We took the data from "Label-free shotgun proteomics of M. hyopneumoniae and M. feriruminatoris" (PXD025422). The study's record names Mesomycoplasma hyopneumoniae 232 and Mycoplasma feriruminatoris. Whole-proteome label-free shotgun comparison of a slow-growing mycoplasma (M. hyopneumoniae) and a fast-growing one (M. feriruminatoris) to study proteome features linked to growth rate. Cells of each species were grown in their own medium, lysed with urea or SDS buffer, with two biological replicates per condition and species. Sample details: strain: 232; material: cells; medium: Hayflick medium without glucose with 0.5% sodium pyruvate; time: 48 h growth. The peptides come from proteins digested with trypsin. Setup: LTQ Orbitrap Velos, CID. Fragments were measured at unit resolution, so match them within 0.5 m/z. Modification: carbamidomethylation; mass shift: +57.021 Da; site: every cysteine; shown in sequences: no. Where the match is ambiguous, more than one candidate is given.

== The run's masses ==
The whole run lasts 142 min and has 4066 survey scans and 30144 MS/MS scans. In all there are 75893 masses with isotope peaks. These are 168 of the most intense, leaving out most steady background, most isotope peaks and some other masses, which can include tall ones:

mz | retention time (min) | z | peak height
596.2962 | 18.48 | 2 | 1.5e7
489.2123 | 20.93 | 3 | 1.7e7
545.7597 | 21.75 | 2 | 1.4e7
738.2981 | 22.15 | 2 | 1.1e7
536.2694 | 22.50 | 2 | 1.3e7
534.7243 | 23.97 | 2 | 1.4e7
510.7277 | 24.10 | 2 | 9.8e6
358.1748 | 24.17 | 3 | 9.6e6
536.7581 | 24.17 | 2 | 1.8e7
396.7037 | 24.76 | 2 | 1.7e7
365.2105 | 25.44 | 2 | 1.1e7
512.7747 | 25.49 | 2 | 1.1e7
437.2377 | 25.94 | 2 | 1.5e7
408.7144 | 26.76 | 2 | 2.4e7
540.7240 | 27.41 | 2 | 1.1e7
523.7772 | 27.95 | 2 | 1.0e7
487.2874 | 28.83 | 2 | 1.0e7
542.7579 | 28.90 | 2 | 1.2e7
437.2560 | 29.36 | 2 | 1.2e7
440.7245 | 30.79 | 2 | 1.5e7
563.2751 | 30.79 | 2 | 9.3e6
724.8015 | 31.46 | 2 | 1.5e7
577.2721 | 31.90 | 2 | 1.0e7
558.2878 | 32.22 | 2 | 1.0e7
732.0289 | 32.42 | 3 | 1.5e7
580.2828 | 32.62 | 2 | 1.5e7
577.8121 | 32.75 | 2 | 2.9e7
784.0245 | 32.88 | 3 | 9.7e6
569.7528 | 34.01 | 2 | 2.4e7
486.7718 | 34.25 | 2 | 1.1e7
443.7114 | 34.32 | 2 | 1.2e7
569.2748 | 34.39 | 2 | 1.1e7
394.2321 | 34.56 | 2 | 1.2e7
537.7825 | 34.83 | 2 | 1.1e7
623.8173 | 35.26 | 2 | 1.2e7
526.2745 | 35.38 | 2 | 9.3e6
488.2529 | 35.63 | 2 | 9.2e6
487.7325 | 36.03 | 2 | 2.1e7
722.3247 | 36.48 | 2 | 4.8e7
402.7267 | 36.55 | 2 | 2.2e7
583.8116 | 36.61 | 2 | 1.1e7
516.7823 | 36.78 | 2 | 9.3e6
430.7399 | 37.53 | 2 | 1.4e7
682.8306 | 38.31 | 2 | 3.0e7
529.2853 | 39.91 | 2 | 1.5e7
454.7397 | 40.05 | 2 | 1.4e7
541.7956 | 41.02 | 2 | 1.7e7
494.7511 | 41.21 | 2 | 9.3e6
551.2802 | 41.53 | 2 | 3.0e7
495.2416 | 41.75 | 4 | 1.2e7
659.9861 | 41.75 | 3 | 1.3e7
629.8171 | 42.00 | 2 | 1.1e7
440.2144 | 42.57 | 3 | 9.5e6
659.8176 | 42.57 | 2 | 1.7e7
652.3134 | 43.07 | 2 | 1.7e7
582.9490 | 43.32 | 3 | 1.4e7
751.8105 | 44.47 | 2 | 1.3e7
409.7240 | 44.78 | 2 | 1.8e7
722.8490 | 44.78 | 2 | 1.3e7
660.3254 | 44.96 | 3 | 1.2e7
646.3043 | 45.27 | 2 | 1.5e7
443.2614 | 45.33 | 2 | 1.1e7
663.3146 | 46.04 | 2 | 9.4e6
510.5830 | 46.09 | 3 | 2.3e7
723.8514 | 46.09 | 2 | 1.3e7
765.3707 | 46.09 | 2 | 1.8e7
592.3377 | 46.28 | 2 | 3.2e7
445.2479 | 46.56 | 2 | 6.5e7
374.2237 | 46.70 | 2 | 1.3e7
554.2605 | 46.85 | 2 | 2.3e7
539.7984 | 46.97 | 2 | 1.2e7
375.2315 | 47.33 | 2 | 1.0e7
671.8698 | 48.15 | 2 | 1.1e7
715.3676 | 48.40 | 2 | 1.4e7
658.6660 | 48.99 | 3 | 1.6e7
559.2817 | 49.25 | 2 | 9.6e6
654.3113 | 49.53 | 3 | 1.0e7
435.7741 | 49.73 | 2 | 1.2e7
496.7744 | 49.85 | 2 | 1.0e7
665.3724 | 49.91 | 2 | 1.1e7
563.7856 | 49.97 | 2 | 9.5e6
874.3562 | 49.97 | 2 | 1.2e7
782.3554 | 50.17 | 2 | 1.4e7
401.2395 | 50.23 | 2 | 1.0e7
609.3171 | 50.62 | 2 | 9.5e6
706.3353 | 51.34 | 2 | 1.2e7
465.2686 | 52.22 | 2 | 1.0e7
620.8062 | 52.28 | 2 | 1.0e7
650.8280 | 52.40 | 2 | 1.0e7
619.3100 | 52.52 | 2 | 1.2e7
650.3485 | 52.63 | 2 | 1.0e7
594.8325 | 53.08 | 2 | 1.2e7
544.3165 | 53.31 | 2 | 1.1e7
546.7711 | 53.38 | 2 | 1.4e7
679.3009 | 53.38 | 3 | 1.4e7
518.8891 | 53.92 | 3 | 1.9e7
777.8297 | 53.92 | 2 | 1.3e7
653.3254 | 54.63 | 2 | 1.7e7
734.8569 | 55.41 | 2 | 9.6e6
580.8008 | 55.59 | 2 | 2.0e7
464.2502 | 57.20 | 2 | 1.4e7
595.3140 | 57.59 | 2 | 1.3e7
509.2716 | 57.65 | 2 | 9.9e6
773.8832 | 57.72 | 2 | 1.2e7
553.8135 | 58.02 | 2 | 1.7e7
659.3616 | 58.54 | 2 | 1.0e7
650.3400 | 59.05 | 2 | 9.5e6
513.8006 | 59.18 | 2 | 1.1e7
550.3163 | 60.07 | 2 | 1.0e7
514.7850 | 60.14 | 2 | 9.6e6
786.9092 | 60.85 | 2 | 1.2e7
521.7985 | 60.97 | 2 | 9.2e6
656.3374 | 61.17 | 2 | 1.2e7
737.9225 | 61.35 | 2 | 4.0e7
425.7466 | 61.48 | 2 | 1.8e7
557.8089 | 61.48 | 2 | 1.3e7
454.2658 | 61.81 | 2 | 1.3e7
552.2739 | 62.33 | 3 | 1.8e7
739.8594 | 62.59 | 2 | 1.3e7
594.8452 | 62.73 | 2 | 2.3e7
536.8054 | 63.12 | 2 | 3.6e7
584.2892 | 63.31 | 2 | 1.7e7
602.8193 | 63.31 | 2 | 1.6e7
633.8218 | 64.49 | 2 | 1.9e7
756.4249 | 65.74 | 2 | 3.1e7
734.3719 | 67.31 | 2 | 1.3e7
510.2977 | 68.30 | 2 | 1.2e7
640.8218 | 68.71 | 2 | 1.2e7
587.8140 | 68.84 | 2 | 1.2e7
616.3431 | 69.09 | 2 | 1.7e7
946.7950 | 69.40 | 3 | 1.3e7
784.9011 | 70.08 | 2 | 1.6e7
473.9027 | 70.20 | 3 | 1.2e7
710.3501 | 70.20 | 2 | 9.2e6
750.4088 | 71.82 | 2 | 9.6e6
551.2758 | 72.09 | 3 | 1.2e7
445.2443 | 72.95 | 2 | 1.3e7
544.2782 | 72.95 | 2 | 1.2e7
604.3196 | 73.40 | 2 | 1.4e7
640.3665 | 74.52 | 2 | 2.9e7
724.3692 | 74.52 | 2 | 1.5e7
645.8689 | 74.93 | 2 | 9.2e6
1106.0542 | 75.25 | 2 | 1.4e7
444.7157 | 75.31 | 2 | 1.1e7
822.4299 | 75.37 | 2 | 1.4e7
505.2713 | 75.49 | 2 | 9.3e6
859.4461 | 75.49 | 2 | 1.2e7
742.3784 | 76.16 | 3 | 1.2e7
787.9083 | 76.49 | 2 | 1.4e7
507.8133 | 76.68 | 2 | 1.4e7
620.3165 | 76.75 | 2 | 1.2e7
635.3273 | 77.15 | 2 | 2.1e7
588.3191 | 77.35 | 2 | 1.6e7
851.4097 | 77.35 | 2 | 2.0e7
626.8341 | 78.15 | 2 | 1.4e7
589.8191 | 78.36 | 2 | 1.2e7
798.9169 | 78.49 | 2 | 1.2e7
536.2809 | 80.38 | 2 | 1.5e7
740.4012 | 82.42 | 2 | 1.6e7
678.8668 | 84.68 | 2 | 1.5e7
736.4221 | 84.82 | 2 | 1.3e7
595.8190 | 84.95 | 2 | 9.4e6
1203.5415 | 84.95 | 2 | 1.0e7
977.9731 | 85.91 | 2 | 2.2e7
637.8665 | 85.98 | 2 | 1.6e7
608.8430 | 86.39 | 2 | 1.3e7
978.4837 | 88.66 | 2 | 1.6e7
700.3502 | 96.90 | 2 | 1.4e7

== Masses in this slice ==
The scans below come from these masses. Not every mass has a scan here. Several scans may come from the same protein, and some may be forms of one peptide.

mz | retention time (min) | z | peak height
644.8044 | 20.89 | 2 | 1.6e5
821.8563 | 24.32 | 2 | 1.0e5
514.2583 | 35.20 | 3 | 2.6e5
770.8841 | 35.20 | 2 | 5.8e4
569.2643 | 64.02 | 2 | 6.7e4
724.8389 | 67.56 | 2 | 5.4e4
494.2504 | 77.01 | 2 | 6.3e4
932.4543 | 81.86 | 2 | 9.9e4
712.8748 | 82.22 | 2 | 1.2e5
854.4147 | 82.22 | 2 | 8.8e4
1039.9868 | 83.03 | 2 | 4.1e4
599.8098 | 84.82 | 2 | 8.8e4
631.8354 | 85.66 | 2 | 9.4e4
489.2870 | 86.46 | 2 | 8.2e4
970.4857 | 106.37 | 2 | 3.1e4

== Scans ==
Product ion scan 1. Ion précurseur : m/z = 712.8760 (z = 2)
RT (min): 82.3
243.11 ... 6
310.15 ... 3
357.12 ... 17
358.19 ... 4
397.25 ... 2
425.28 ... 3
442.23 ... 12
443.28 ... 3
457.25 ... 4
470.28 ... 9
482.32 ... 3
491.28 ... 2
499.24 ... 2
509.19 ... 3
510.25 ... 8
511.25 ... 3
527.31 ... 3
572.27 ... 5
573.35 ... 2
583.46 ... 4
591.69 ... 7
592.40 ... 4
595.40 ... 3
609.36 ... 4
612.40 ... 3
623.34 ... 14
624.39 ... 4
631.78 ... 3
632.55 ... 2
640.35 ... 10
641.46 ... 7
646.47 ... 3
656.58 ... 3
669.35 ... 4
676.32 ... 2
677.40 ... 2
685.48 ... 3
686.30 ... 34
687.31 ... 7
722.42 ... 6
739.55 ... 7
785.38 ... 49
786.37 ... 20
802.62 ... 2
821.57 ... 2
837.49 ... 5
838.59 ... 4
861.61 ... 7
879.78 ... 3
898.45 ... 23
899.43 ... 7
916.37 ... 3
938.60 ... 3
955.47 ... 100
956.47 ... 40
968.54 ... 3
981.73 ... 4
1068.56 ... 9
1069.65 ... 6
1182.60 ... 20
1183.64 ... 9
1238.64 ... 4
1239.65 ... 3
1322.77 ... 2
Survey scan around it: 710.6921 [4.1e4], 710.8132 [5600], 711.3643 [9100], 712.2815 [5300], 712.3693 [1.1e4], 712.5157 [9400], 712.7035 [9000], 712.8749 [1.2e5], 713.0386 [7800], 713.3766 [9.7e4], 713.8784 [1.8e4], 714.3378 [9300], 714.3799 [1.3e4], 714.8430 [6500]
Peak assignments:
243.11	b2
310.15	y2
357.12	b3
358.19	b3 isotope
442.23	a4
457.25	y3
470.28	b4
499.24	a5
509.19	b5-H2O
510.25	b5-NH3
511.25	b5-NH3 isotope
527.31	b5
572.27	y4
573.35	y4 isotope
612.40	a6
623.34	b6-NH3
624.39	b6-NH3 isotope
640.35	b6
669.35	y5-NH3
686.30	y5
687.31	y5 isotope
722.42	b7-NH3
739.55	b7
785.38	y6
786.37	y6 isotope
898.45	y7
899.43	y7 isotope
955.47	y8
956.47	y8 isotope
968.54	b9
1068.56	y9
1069.65	y9 isotope
1182.60	y10
1183.64	y10 isotope
Rank 1: IENIGLVNDFYK
Estimated confidence: 0.99

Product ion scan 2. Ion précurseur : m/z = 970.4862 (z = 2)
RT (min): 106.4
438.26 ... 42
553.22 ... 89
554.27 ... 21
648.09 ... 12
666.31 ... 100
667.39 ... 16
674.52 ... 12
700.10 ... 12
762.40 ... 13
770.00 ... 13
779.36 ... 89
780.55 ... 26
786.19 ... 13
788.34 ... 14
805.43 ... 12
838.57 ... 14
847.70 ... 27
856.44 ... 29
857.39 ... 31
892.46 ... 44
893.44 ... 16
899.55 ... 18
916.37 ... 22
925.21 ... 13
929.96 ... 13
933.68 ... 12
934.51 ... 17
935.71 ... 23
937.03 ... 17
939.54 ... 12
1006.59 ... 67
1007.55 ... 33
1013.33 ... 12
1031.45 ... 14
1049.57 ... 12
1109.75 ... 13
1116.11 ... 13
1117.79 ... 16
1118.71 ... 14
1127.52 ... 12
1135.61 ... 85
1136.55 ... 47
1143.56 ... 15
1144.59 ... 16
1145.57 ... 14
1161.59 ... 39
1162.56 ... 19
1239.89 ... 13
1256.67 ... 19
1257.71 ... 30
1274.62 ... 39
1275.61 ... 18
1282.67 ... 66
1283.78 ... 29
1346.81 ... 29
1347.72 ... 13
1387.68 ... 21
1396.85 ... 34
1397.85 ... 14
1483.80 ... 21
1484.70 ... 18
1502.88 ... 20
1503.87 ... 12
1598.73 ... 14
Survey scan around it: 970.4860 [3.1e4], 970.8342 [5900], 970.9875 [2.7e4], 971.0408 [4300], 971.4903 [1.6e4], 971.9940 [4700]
Peak assignments:
438.26	y3
553.22	y4
554.27	y4 isotope
666.31	y5
667.39	y5 isotope
762.40	y6-NH3
779.36	y6
780.55	y6 isotope
788.34	b7-NH3
805.43	b7
856.44	y14++
892.46	y7
893.44	y7 isotope
916.37	b8-H2O
934.51	b8
1006.59	y8
1007.55	y8 isotope
1031.45	b9-NH3
1135.61	y9
1136.55	y9 isotope
1143.56	b10-H2O
1144.59	b10-NH3
1145.57	b10-NH3 isotope
1161.59	b10
1162.56	b10 isotope
1256.67	b11-H2O
1274.62	b11
1275.61	b11 isotope
1282.67	y10
1283.78	y10 isotope
1387.68	b12
1396.85	y11
1397.85	y11 isotope
1483.80	y12
1502.88	b13
1503.87	b13 isotope
1598.73	y13
Rank 1: IDLDSNFENLLLDYQK
Estimated confidence: 0.99

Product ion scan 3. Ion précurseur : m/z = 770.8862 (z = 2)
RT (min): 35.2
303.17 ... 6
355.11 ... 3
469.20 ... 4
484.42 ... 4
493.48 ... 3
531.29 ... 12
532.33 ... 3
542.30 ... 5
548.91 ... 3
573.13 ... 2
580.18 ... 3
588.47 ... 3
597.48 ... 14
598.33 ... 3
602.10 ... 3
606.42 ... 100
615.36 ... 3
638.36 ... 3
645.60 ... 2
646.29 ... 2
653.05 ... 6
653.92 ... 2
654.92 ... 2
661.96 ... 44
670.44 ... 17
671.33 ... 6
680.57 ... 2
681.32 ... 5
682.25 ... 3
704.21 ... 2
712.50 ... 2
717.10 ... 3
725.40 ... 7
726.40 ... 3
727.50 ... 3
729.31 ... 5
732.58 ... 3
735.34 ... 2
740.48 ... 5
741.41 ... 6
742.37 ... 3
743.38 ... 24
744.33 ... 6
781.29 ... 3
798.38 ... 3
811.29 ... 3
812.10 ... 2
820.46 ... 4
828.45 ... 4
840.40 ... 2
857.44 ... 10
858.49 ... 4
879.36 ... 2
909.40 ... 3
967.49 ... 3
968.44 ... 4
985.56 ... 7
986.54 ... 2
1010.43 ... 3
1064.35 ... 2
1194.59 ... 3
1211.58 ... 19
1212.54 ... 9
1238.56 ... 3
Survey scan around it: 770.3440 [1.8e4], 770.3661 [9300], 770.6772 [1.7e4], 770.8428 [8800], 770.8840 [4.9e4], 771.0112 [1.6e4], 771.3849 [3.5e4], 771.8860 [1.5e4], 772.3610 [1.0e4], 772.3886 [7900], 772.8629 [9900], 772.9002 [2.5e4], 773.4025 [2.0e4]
Peak assignments:
303.17	y2
531.29	y4
532.33	y4 isotope
597.48	y10-H2O++
606.42	y10++
646.29	y5
661.96	y11-H2O++
725.40	y6-H2O
743.38	y6
744.33	y6 isotope
781.29	b7-NH3
798.38	b7
840.40	y7-NH3
857.44	y7
858.49	y7 isotope
967.49	y8-H2O
968.44	y8-NH3
985.56	y8
986.54	y8 isotope
1010.43	b9
1194.59	y10-NH3
1211.58	y10
1212.54	y10 isotope
1238.56	b11
Rank 1: SIEPEQNPDLDRK
Estimated confidence: 0.98

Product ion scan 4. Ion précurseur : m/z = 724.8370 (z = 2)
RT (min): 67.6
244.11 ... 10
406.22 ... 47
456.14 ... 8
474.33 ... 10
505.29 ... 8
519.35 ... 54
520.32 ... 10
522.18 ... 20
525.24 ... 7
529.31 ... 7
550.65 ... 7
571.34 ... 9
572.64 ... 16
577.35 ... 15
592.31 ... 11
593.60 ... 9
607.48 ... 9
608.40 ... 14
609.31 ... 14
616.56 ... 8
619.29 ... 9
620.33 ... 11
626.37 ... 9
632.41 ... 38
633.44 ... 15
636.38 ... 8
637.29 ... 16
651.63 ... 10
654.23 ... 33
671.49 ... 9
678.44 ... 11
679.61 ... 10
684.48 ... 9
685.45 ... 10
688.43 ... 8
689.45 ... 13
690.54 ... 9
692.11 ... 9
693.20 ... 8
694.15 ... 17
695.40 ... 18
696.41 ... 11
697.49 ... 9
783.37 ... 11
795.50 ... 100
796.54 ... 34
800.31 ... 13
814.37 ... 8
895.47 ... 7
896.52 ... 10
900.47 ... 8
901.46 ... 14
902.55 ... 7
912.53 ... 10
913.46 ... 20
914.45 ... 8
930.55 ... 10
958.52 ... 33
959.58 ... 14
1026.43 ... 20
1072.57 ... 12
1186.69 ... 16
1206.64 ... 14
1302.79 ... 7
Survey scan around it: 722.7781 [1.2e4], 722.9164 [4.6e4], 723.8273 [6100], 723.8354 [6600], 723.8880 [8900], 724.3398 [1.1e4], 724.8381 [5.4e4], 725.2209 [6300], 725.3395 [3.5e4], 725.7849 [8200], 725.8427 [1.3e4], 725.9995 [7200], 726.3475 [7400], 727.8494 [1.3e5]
Peak assignments:
406.22	y4
519.35	y5
520.32	y5 isotope
626.37	a5
632.41	y6
633.44	y6 isotope
636.38	b5-H2O
637.29	b5-NH3
651.63	y11++
654.23	b5
795.50	y7
796.54	y7 isotope
800.31	b6-NH3
913.46	b7-NH3
914.45	b7-NH3 isotope
930.55	b7
958.52	y8
959.58	y8 isotope
1026.43	b8-NH3
1072.57	y9
1186.69	y10
1302.79	b11
Rank 1: FDNNYYIIGSDK
Estimated confidence: 0.99

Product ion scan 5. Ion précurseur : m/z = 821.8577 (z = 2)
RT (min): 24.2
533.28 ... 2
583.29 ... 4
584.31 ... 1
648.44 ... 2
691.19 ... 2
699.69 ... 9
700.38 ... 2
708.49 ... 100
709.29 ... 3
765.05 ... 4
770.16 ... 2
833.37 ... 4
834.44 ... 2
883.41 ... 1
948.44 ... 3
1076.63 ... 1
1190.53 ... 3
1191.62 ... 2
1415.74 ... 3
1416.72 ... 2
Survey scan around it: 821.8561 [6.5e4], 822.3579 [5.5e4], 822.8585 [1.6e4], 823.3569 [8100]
Peak assignments:
533.28	y4
699.69	y12-H2O++
708.49	y12++
765.05	y13++
833.37	y7
834.44	y7 isotope
948.44	y8
1190.53	y10
1191.62	y10 isotope
1415.74	y12
1416.72	y12 isotope
Rank 1: NLPQNQDGQDENDR
Estimated confidence: 0.99

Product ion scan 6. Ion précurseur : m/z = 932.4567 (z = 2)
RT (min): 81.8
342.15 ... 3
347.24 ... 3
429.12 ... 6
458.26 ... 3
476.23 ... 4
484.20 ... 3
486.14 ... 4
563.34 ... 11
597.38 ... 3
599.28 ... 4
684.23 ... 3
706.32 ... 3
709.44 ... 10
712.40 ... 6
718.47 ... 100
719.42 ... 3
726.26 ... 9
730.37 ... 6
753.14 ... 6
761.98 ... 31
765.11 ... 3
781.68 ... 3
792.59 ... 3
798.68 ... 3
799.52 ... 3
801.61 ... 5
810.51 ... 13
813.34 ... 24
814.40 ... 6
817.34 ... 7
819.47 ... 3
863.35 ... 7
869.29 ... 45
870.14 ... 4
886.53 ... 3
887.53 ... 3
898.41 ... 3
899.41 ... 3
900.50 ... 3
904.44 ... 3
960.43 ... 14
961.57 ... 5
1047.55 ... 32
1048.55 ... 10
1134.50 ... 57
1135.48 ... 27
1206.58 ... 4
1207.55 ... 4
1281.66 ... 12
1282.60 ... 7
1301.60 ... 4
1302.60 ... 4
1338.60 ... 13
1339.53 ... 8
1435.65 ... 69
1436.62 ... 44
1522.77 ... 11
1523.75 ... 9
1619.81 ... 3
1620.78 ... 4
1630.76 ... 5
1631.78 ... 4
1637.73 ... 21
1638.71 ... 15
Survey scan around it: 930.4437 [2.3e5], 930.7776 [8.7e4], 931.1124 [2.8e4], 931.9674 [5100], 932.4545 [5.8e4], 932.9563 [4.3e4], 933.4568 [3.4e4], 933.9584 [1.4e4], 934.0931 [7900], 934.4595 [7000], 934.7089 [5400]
Peak assignments:
342.15	b3
347.24	y3
429.12	b4
458.26	y4-H2O
476.23	y4
563.34	y5
709.44	y13-H2O++ or y6-NH3
712.40	b7-H2O
718.47	y13++
726.26	y6
730.37	b7
761.98	y14++
799.52	b8-H2O
810.51	y15-H2O++
813.34	y7
814.40	y7 isotope
817.34	b8
819.47	y15++
886.53	b9-H2O
904.44	b9
960.43	y8
961.57	y8 isotope
1047.55	y9
1048.55	y9 isotope
1134.50	y10
1135.48	y10 isotope
1281.66	y11
1282.60	y11 isotope
1301.60	b12
1338.60	y12
1339.53	y12 isotope
1435.65	y13
1436.62	y13 isotope
1522.77	y14
1523.75	y14 isotope
1619.81	y15-H2O
1620.78	y15-NH3
1630.76	b15
1631.78	b15 isotope
1637.73	y15
1638.71	y15 isotope
Rank 1: IIDSPGFSSFSYSEISK
Estimated confidence: 0.99

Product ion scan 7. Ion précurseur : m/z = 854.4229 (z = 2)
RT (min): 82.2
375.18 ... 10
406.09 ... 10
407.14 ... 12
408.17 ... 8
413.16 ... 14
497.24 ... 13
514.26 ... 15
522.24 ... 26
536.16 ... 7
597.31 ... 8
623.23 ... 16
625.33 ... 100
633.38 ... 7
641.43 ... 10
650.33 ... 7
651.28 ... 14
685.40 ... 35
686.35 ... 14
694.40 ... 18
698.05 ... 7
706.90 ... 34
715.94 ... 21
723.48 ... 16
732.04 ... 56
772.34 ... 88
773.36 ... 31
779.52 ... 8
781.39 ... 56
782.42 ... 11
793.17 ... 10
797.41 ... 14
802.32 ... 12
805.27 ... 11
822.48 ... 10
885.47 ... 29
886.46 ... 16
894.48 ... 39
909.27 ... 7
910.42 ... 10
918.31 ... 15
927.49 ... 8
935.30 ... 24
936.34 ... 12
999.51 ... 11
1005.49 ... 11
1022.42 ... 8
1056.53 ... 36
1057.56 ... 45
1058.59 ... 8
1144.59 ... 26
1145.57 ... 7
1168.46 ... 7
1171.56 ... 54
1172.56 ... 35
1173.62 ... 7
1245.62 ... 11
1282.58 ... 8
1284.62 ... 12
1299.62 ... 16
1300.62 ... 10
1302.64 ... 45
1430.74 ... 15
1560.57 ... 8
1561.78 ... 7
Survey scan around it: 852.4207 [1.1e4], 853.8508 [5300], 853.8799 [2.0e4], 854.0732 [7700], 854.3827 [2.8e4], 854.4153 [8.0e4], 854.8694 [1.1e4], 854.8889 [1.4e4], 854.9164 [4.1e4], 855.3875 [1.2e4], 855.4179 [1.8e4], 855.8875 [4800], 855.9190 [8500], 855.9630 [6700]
Peak assignments:
406.09	b3
407.14	y3
623.23	a6 or y5
633.38	b6-H2O
651.28	b6
694.40	y6
706.90	y13-H2O++
715.94	y13++
781.39	y7
782.42	y7 isotope
797.41	y14++ or b7-NH3
894.48	y8
909.27	b8-H2O
910.42	b8-NH3
927.49	b8
1057.56	y9
1058.59	y9 isotope
1144.59	y10
1145.57	y10 isotope
1245.62	y11
1284.62	y12-H2O or b12-NH3
1302.64	y12
1430.74	y13
Rank 1: NYQGTSYLSASEFLK
Estimated confidence: 0.90

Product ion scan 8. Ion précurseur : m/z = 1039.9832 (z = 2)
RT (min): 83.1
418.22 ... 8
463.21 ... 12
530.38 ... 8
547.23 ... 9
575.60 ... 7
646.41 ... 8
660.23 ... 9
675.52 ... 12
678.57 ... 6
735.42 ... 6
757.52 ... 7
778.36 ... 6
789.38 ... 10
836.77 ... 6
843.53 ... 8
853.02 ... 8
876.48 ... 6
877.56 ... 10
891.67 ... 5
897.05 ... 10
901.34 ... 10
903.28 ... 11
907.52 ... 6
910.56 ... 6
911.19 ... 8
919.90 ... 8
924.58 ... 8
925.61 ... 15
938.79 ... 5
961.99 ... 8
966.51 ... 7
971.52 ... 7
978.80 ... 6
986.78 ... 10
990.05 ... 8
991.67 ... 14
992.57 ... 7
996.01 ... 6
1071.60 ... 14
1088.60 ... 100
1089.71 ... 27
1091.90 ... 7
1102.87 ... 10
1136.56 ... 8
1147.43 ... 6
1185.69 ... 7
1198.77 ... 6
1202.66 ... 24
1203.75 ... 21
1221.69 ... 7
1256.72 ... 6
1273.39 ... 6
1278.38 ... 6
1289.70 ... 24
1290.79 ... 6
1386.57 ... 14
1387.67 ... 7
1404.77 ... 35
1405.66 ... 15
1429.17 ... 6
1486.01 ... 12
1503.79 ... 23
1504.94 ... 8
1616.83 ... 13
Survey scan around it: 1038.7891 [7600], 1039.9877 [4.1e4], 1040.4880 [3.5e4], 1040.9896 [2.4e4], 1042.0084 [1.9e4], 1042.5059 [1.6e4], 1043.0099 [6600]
Peak assignments:
463.21	b3
530.38	y5-NH3
547.23	y5
660.23	y6
675.52	b5
789.38	y7
876.48	y8
877.56	b7
991.67	b8 or y9
1071.60	b9-NH3 or y10-NH3
1088.60	y10
1089.71	y10 isotope
1202.66	y11
1289.70	y12
1386.57	y13-H2O
1404.77	y13
1405.66	y13 isotope
1503.79	y14
1616.83	y15
Rank 1: LYWIVDSNPDSEINNGDK
Estimated confidence: 0.99

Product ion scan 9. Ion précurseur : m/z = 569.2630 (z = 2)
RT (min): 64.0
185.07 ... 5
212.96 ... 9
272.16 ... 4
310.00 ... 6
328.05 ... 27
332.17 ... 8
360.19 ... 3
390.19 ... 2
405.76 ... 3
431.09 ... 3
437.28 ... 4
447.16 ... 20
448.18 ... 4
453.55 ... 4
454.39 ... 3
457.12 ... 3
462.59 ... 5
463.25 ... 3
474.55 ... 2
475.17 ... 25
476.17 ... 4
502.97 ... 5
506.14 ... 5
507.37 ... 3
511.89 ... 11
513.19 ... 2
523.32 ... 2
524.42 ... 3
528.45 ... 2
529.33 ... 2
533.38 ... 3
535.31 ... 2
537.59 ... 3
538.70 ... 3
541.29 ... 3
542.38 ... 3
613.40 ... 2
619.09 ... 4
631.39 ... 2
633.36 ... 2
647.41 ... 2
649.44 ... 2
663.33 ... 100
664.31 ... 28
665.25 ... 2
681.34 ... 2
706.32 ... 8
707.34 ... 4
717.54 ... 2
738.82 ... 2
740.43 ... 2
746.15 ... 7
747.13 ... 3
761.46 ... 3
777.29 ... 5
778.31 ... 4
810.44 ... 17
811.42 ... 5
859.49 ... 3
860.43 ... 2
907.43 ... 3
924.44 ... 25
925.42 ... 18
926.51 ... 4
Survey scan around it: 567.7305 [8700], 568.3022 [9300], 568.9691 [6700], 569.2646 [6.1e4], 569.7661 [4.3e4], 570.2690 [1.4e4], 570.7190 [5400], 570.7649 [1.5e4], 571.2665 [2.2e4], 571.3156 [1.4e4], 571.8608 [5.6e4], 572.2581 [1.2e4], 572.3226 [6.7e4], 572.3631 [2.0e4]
Peak assignments:
185.07	a2
212.96	b2
310.00	b3-H2O
328.05	b3
437.28	y3
447.16	a4
457.12	b4-H2O
475.17	b4
476.17	b4 isotope
511.89	y8++
663.33	y5
664.31	y5 isotope
810.44	y6
811.42	y6 isotope
907.43	y7-H2O
925.42	y7
926.51	y7 isotope
Rank 1: DPDFPEYVR
Estimated confidence: 0.80

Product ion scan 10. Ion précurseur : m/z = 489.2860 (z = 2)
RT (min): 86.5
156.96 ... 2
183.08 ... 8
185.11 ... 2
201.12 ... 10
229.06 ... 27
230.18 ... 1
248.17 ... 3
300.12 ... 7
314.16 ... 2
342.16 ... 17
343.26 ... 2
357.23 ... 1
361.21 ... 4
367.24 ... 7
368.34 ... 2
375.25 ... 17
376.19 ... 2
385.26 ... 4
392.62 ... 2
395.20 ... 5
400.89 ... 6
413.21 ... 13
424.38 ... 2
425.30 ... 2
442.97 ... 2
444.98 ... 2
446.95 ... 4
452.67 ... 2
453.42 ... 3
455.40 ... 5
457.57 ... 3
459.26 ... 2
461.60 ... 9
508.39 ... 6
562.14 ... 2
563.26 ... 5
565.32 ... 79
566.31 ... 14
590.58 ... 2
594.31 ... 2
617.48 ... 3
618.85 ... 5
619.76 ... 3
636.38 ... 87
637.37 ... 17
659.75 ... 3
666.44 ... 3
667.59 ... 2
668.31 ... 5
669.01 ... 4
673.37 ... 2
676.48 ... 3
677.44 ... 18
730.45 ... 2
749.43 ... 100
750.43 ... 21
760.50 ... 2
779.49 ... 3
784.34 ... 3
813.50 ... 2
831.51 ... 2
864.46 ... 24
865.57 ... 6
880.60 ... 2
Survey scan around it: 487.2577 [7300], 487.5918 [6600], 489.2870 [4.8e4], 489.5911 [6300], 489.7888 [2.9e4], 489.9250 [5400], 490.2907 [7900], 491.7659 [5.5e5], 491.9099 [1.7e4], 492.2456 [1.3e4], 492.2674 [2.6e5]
Peak assignments:
201.12	a2
229.06	b2
248.17	y2
314.16	a3
342.16	b3
361.21	y3
375.25	y7++
385.26	a4
395.20	b4-H2O
413.21	b4
508.39	y4
565.32	y5
566.31	y5 isotope
636.38	y6
637.37	y6 isotope
730.45	b7
749.43	y7
750.43	y7 isotope
813.50	b8-H2O
831.51	b8
864.46	y8
865.57	y8 isotope
Rank 1: IDIAGFLTK
Estimated confidence: 0.99

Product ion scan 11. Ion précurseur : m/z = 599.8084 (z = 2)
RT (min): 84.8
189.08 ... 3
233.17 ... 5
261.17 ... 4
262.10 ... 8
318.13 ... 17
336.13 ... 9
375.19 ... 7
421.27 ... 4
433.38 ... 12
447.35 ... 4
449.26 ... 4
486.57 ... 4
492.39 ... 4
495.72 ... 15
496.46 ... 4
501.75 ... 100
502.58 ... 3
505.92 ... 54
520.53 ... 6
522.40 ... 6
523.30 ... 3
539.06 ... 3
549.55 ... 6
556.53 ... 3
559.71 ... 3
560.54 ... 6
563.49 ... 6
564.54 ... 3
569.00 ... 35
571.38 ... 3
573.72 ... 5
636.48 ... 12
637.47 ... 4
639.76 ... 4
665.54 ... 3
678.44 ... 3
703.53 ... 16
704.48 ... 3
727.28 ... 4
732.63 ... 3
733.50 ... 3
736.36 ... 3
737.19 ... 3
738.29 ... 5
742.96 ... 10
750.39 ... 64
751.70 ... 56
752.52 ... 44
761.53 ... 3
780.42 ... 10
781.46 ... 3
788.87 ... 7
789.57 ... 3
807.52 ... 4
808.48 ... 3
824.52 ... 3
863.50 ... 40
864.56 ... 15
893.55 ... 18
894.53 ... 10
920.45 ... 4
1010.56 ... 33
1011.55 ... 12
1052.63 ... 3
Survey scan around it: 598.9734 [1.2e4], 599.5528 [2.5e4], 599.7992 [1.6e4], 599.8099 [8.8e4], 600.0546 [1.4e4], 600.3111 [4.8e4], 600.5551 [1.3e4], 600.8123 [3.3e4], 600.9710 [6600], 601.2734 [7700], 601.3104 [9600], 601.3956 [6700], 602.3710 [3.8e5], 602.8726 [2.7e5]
Peak assignments:
189.08	b2
262.10	y2
318.13	b3-H2O
336.13	b3
375.19	y3
421.27	a4
449.26	b4
505.92	y8++
522.40	y4
636.48	y5
637.47	y5 isotope
750.39	y6
824.52	b7
863.50	y7
864.56	y7 isotope
920.45	b8-NH3
1010.56	y8
1011.55	y8 isotope
1052.63	b9
Rank 1: TSFINNFLDK
Estimated confidence: 0.99

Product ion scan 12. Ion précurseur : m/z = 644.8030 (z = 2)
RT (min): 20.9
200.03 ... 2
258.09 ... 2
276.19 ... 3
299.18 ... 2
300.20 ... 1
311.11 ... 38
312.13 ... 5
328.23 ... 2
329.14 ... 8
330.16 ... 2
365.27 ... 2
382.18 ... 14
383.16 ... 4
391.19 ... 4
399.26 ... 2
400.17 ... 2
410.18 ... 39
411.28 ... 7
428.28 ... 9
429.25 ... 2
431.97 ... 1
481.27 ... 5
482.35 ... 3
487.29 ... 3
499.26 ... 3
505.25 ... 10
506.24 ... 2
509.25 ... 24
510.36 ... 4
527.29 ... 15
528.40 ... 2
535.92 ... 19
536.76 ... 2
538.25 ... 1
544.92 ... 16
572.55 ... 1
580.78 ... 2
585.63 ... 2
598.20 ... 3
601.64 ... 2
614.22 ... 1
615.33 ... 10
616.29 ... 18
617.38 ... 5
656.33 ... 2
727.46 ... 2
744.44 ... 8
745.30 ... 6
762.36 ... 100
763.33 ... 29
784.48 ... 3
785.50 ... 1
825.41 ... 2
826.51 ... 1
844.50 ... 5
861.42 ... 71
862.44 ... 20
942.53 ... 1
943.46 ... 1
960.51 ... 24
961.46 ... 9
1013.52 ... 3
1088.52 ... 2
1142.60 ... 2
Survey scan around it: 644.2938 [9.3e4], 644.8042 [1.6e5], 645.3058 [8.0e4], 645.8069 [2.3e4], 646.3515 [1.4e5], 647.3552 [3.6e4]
Peak assignments:
276.19	y2
311.11	b3-H2O
329.14	b3
391.19	y3
400.17	a4
410.18	b4-H2O
428.28	b4
429.25	b4 isotope
487.29	y4-H2O
505.25	y4
506.24	y4 isotope
509.25	b5-H2O
527.29	b5
528.40	b5 isotope
535.92	y9-H2O++
544.92	y9++
615.33	y5-H2O
616.29	y5-NH3
617.38	y5-NH3 isotope
656.33	b6
744.44	y6-H2O
762.36	y6
763.33	y6 isotope
784.48	b7
785.50	b7 isotope
861.42	y7
862.44	y7 isotope
960.51	y8
961.46	y8 isotope
1013.52	b9
1088.52	y9
Rank 1: EAQVVEQNDEK
Estimated confidence: 0.99

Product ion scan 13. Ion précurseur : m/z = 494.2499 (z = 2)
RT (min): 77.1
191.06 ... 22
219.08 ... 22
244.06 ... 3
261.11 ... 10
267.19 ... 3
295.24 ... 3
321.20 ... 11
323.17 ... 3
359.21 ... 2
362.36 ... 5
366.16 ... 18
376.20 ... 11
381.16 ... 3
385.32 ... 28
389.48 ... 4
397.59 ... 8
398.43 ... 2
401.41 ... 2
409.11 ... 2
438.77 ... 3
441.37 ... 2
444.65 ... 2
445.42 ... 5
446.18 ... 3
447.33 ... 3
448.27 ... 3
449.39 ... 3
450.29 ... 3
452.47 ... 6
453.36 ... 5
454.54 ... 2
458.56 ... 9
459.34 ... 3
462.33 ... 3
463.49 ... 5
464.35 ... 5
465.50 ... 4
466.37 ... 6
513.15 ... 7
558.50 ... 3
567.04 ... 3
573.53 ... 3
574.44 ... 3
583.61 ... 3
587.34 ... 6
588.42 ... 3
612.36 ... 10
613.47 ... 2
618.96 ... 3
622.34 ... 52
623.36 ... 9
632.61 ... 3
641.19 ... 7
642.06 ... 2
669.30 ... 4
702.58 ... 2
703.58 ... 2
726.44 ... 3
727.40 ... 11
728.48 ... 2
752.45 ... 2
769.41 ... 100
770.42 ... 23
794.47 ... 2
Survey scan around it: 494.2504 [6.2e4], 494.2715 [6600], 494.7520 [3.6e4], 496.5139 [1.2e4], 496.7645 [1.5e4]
Peak assignments:
191.06	a2
219.08	b2
261.11	y2
359.21	y3-NH3
366.16	b3
376.20	y3
385.32	y6++
612.36	b5
613.47	b5 isotope
622.34	y5
623.36	y5 isotope
727.40	b6
728.48	b6 isotope
769.41	y6
770.42	y6 isotope
Rank 1: AFFFVDNK
Estimated confidence: 0.99

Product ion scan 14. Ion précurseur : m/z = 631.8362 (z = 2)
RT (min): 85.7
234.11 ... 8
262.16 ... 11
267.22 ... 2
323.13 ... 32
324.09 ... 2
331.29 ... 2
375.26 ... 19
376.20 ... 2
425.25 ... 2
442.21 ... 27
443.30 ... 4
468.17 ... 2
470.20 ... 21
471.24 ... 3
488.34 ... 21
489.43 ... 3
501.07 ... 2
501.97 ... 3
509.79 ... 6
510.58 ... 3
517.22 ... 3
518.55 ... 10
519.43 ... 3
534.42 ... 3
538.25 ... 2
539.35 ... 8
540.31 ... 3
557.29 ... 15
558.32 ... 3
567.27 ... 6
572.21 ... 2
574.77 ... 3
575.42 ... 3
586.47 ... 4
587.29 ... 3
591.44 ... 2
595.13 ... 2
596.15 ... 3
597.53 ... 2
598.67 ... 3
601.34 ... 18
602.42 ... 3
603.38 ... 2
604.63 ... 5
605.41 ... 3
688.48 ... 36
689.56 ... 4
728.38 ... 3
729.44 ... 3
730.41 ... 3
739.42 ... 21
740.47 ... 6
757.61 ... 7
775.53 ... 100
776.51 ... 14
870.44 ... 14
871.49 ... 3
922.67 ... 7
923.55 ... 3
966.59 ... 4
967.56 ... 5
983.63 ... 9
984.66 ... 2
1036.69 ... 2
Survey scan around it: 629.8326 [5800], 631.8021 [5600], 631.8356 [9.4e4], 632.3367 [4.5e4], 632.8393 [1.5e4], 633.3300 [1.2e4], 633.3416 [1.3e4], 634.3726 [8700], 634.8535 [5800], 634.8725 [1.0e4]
Peak assignments:
262.16	y2
323.13	b3-H2O
375.26	y3
376.20	y3 isotope
470.20	b4-H2O
488.34	y4 or b4
557.29	b5-H2O
575.42	b5
601.34	y5
602.42	y5 isotope
688.48	y6
689.56	y6 isotope
775.53	y7
776.51	y7 isotope
870.44	b8-H2O
922.67	y8
923.55	y8 isotope
983.63	b9-H2O
1036.69	y9
Rank 1: EPNFSSLLLDK
Estimated confidence: 0.99

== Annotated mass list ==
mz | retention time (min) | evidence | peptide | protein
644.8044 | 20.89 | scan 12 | EAQVVEQNDEK | mhp436
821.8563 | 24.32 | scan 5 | NLPQNQDGQDENDR | mhp436
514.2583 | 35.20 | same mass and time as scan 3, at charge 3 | SIEPEQNPDLDRK | mhp436
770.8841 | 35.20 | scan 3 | SIEPEQNPDLDRK | mhp436
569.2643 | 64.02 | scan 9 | DPDFPEYVR (uncertain) | mhp436, if the peptide is right
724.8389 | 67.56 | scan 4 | FDNNYYIIGSDK | mhp436
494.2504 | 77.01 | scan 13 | AFFFVDNK | mhp436
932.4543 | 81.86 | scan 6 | IIDSPGFSSFSYSEISK | rsgA
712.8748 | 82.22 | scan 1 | IENIGLVNDFYK | mhp436
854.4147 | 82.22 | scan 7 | NYQGTSYLSASEFLK | mhp436
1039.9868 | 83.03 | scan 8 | LYWIVDSNPDSEINNGDK | mhp436
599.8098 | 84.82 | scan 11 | TSFINNFLDK | rsgA
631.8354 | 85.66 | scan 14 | EPNFSSLLLDK | rsgA
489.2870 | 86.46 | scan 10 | IDIAGFLTK | mhp436
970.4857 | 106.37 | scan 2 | IDLDSNFENLLLDYQK | rsgA

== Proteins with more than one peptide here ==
- Scans 1, 3, 4, 5, 7, 8, 10, 12 and 13: 9 peptides of Lipoprotein (mhp436, Q600L9, Mesomycoplasma hyopneumoniae). These scans cover residues 124-138, 223-236, 267-277, 382-389, 406-436, 508-519, 575-583 and 616-627 of its 636 residues. Scan 9 may belong here too.
- Scans 2, 6, 11 and 14: 4 peptides of Small ribosomal subunit biogenesis GTPase RsgA (rsgA, Q601H2, Mesomycoplasma hyopneumoniae). These scans cover residues 83-93, 112-127, 166-175 and 206-222 of its 285 residues.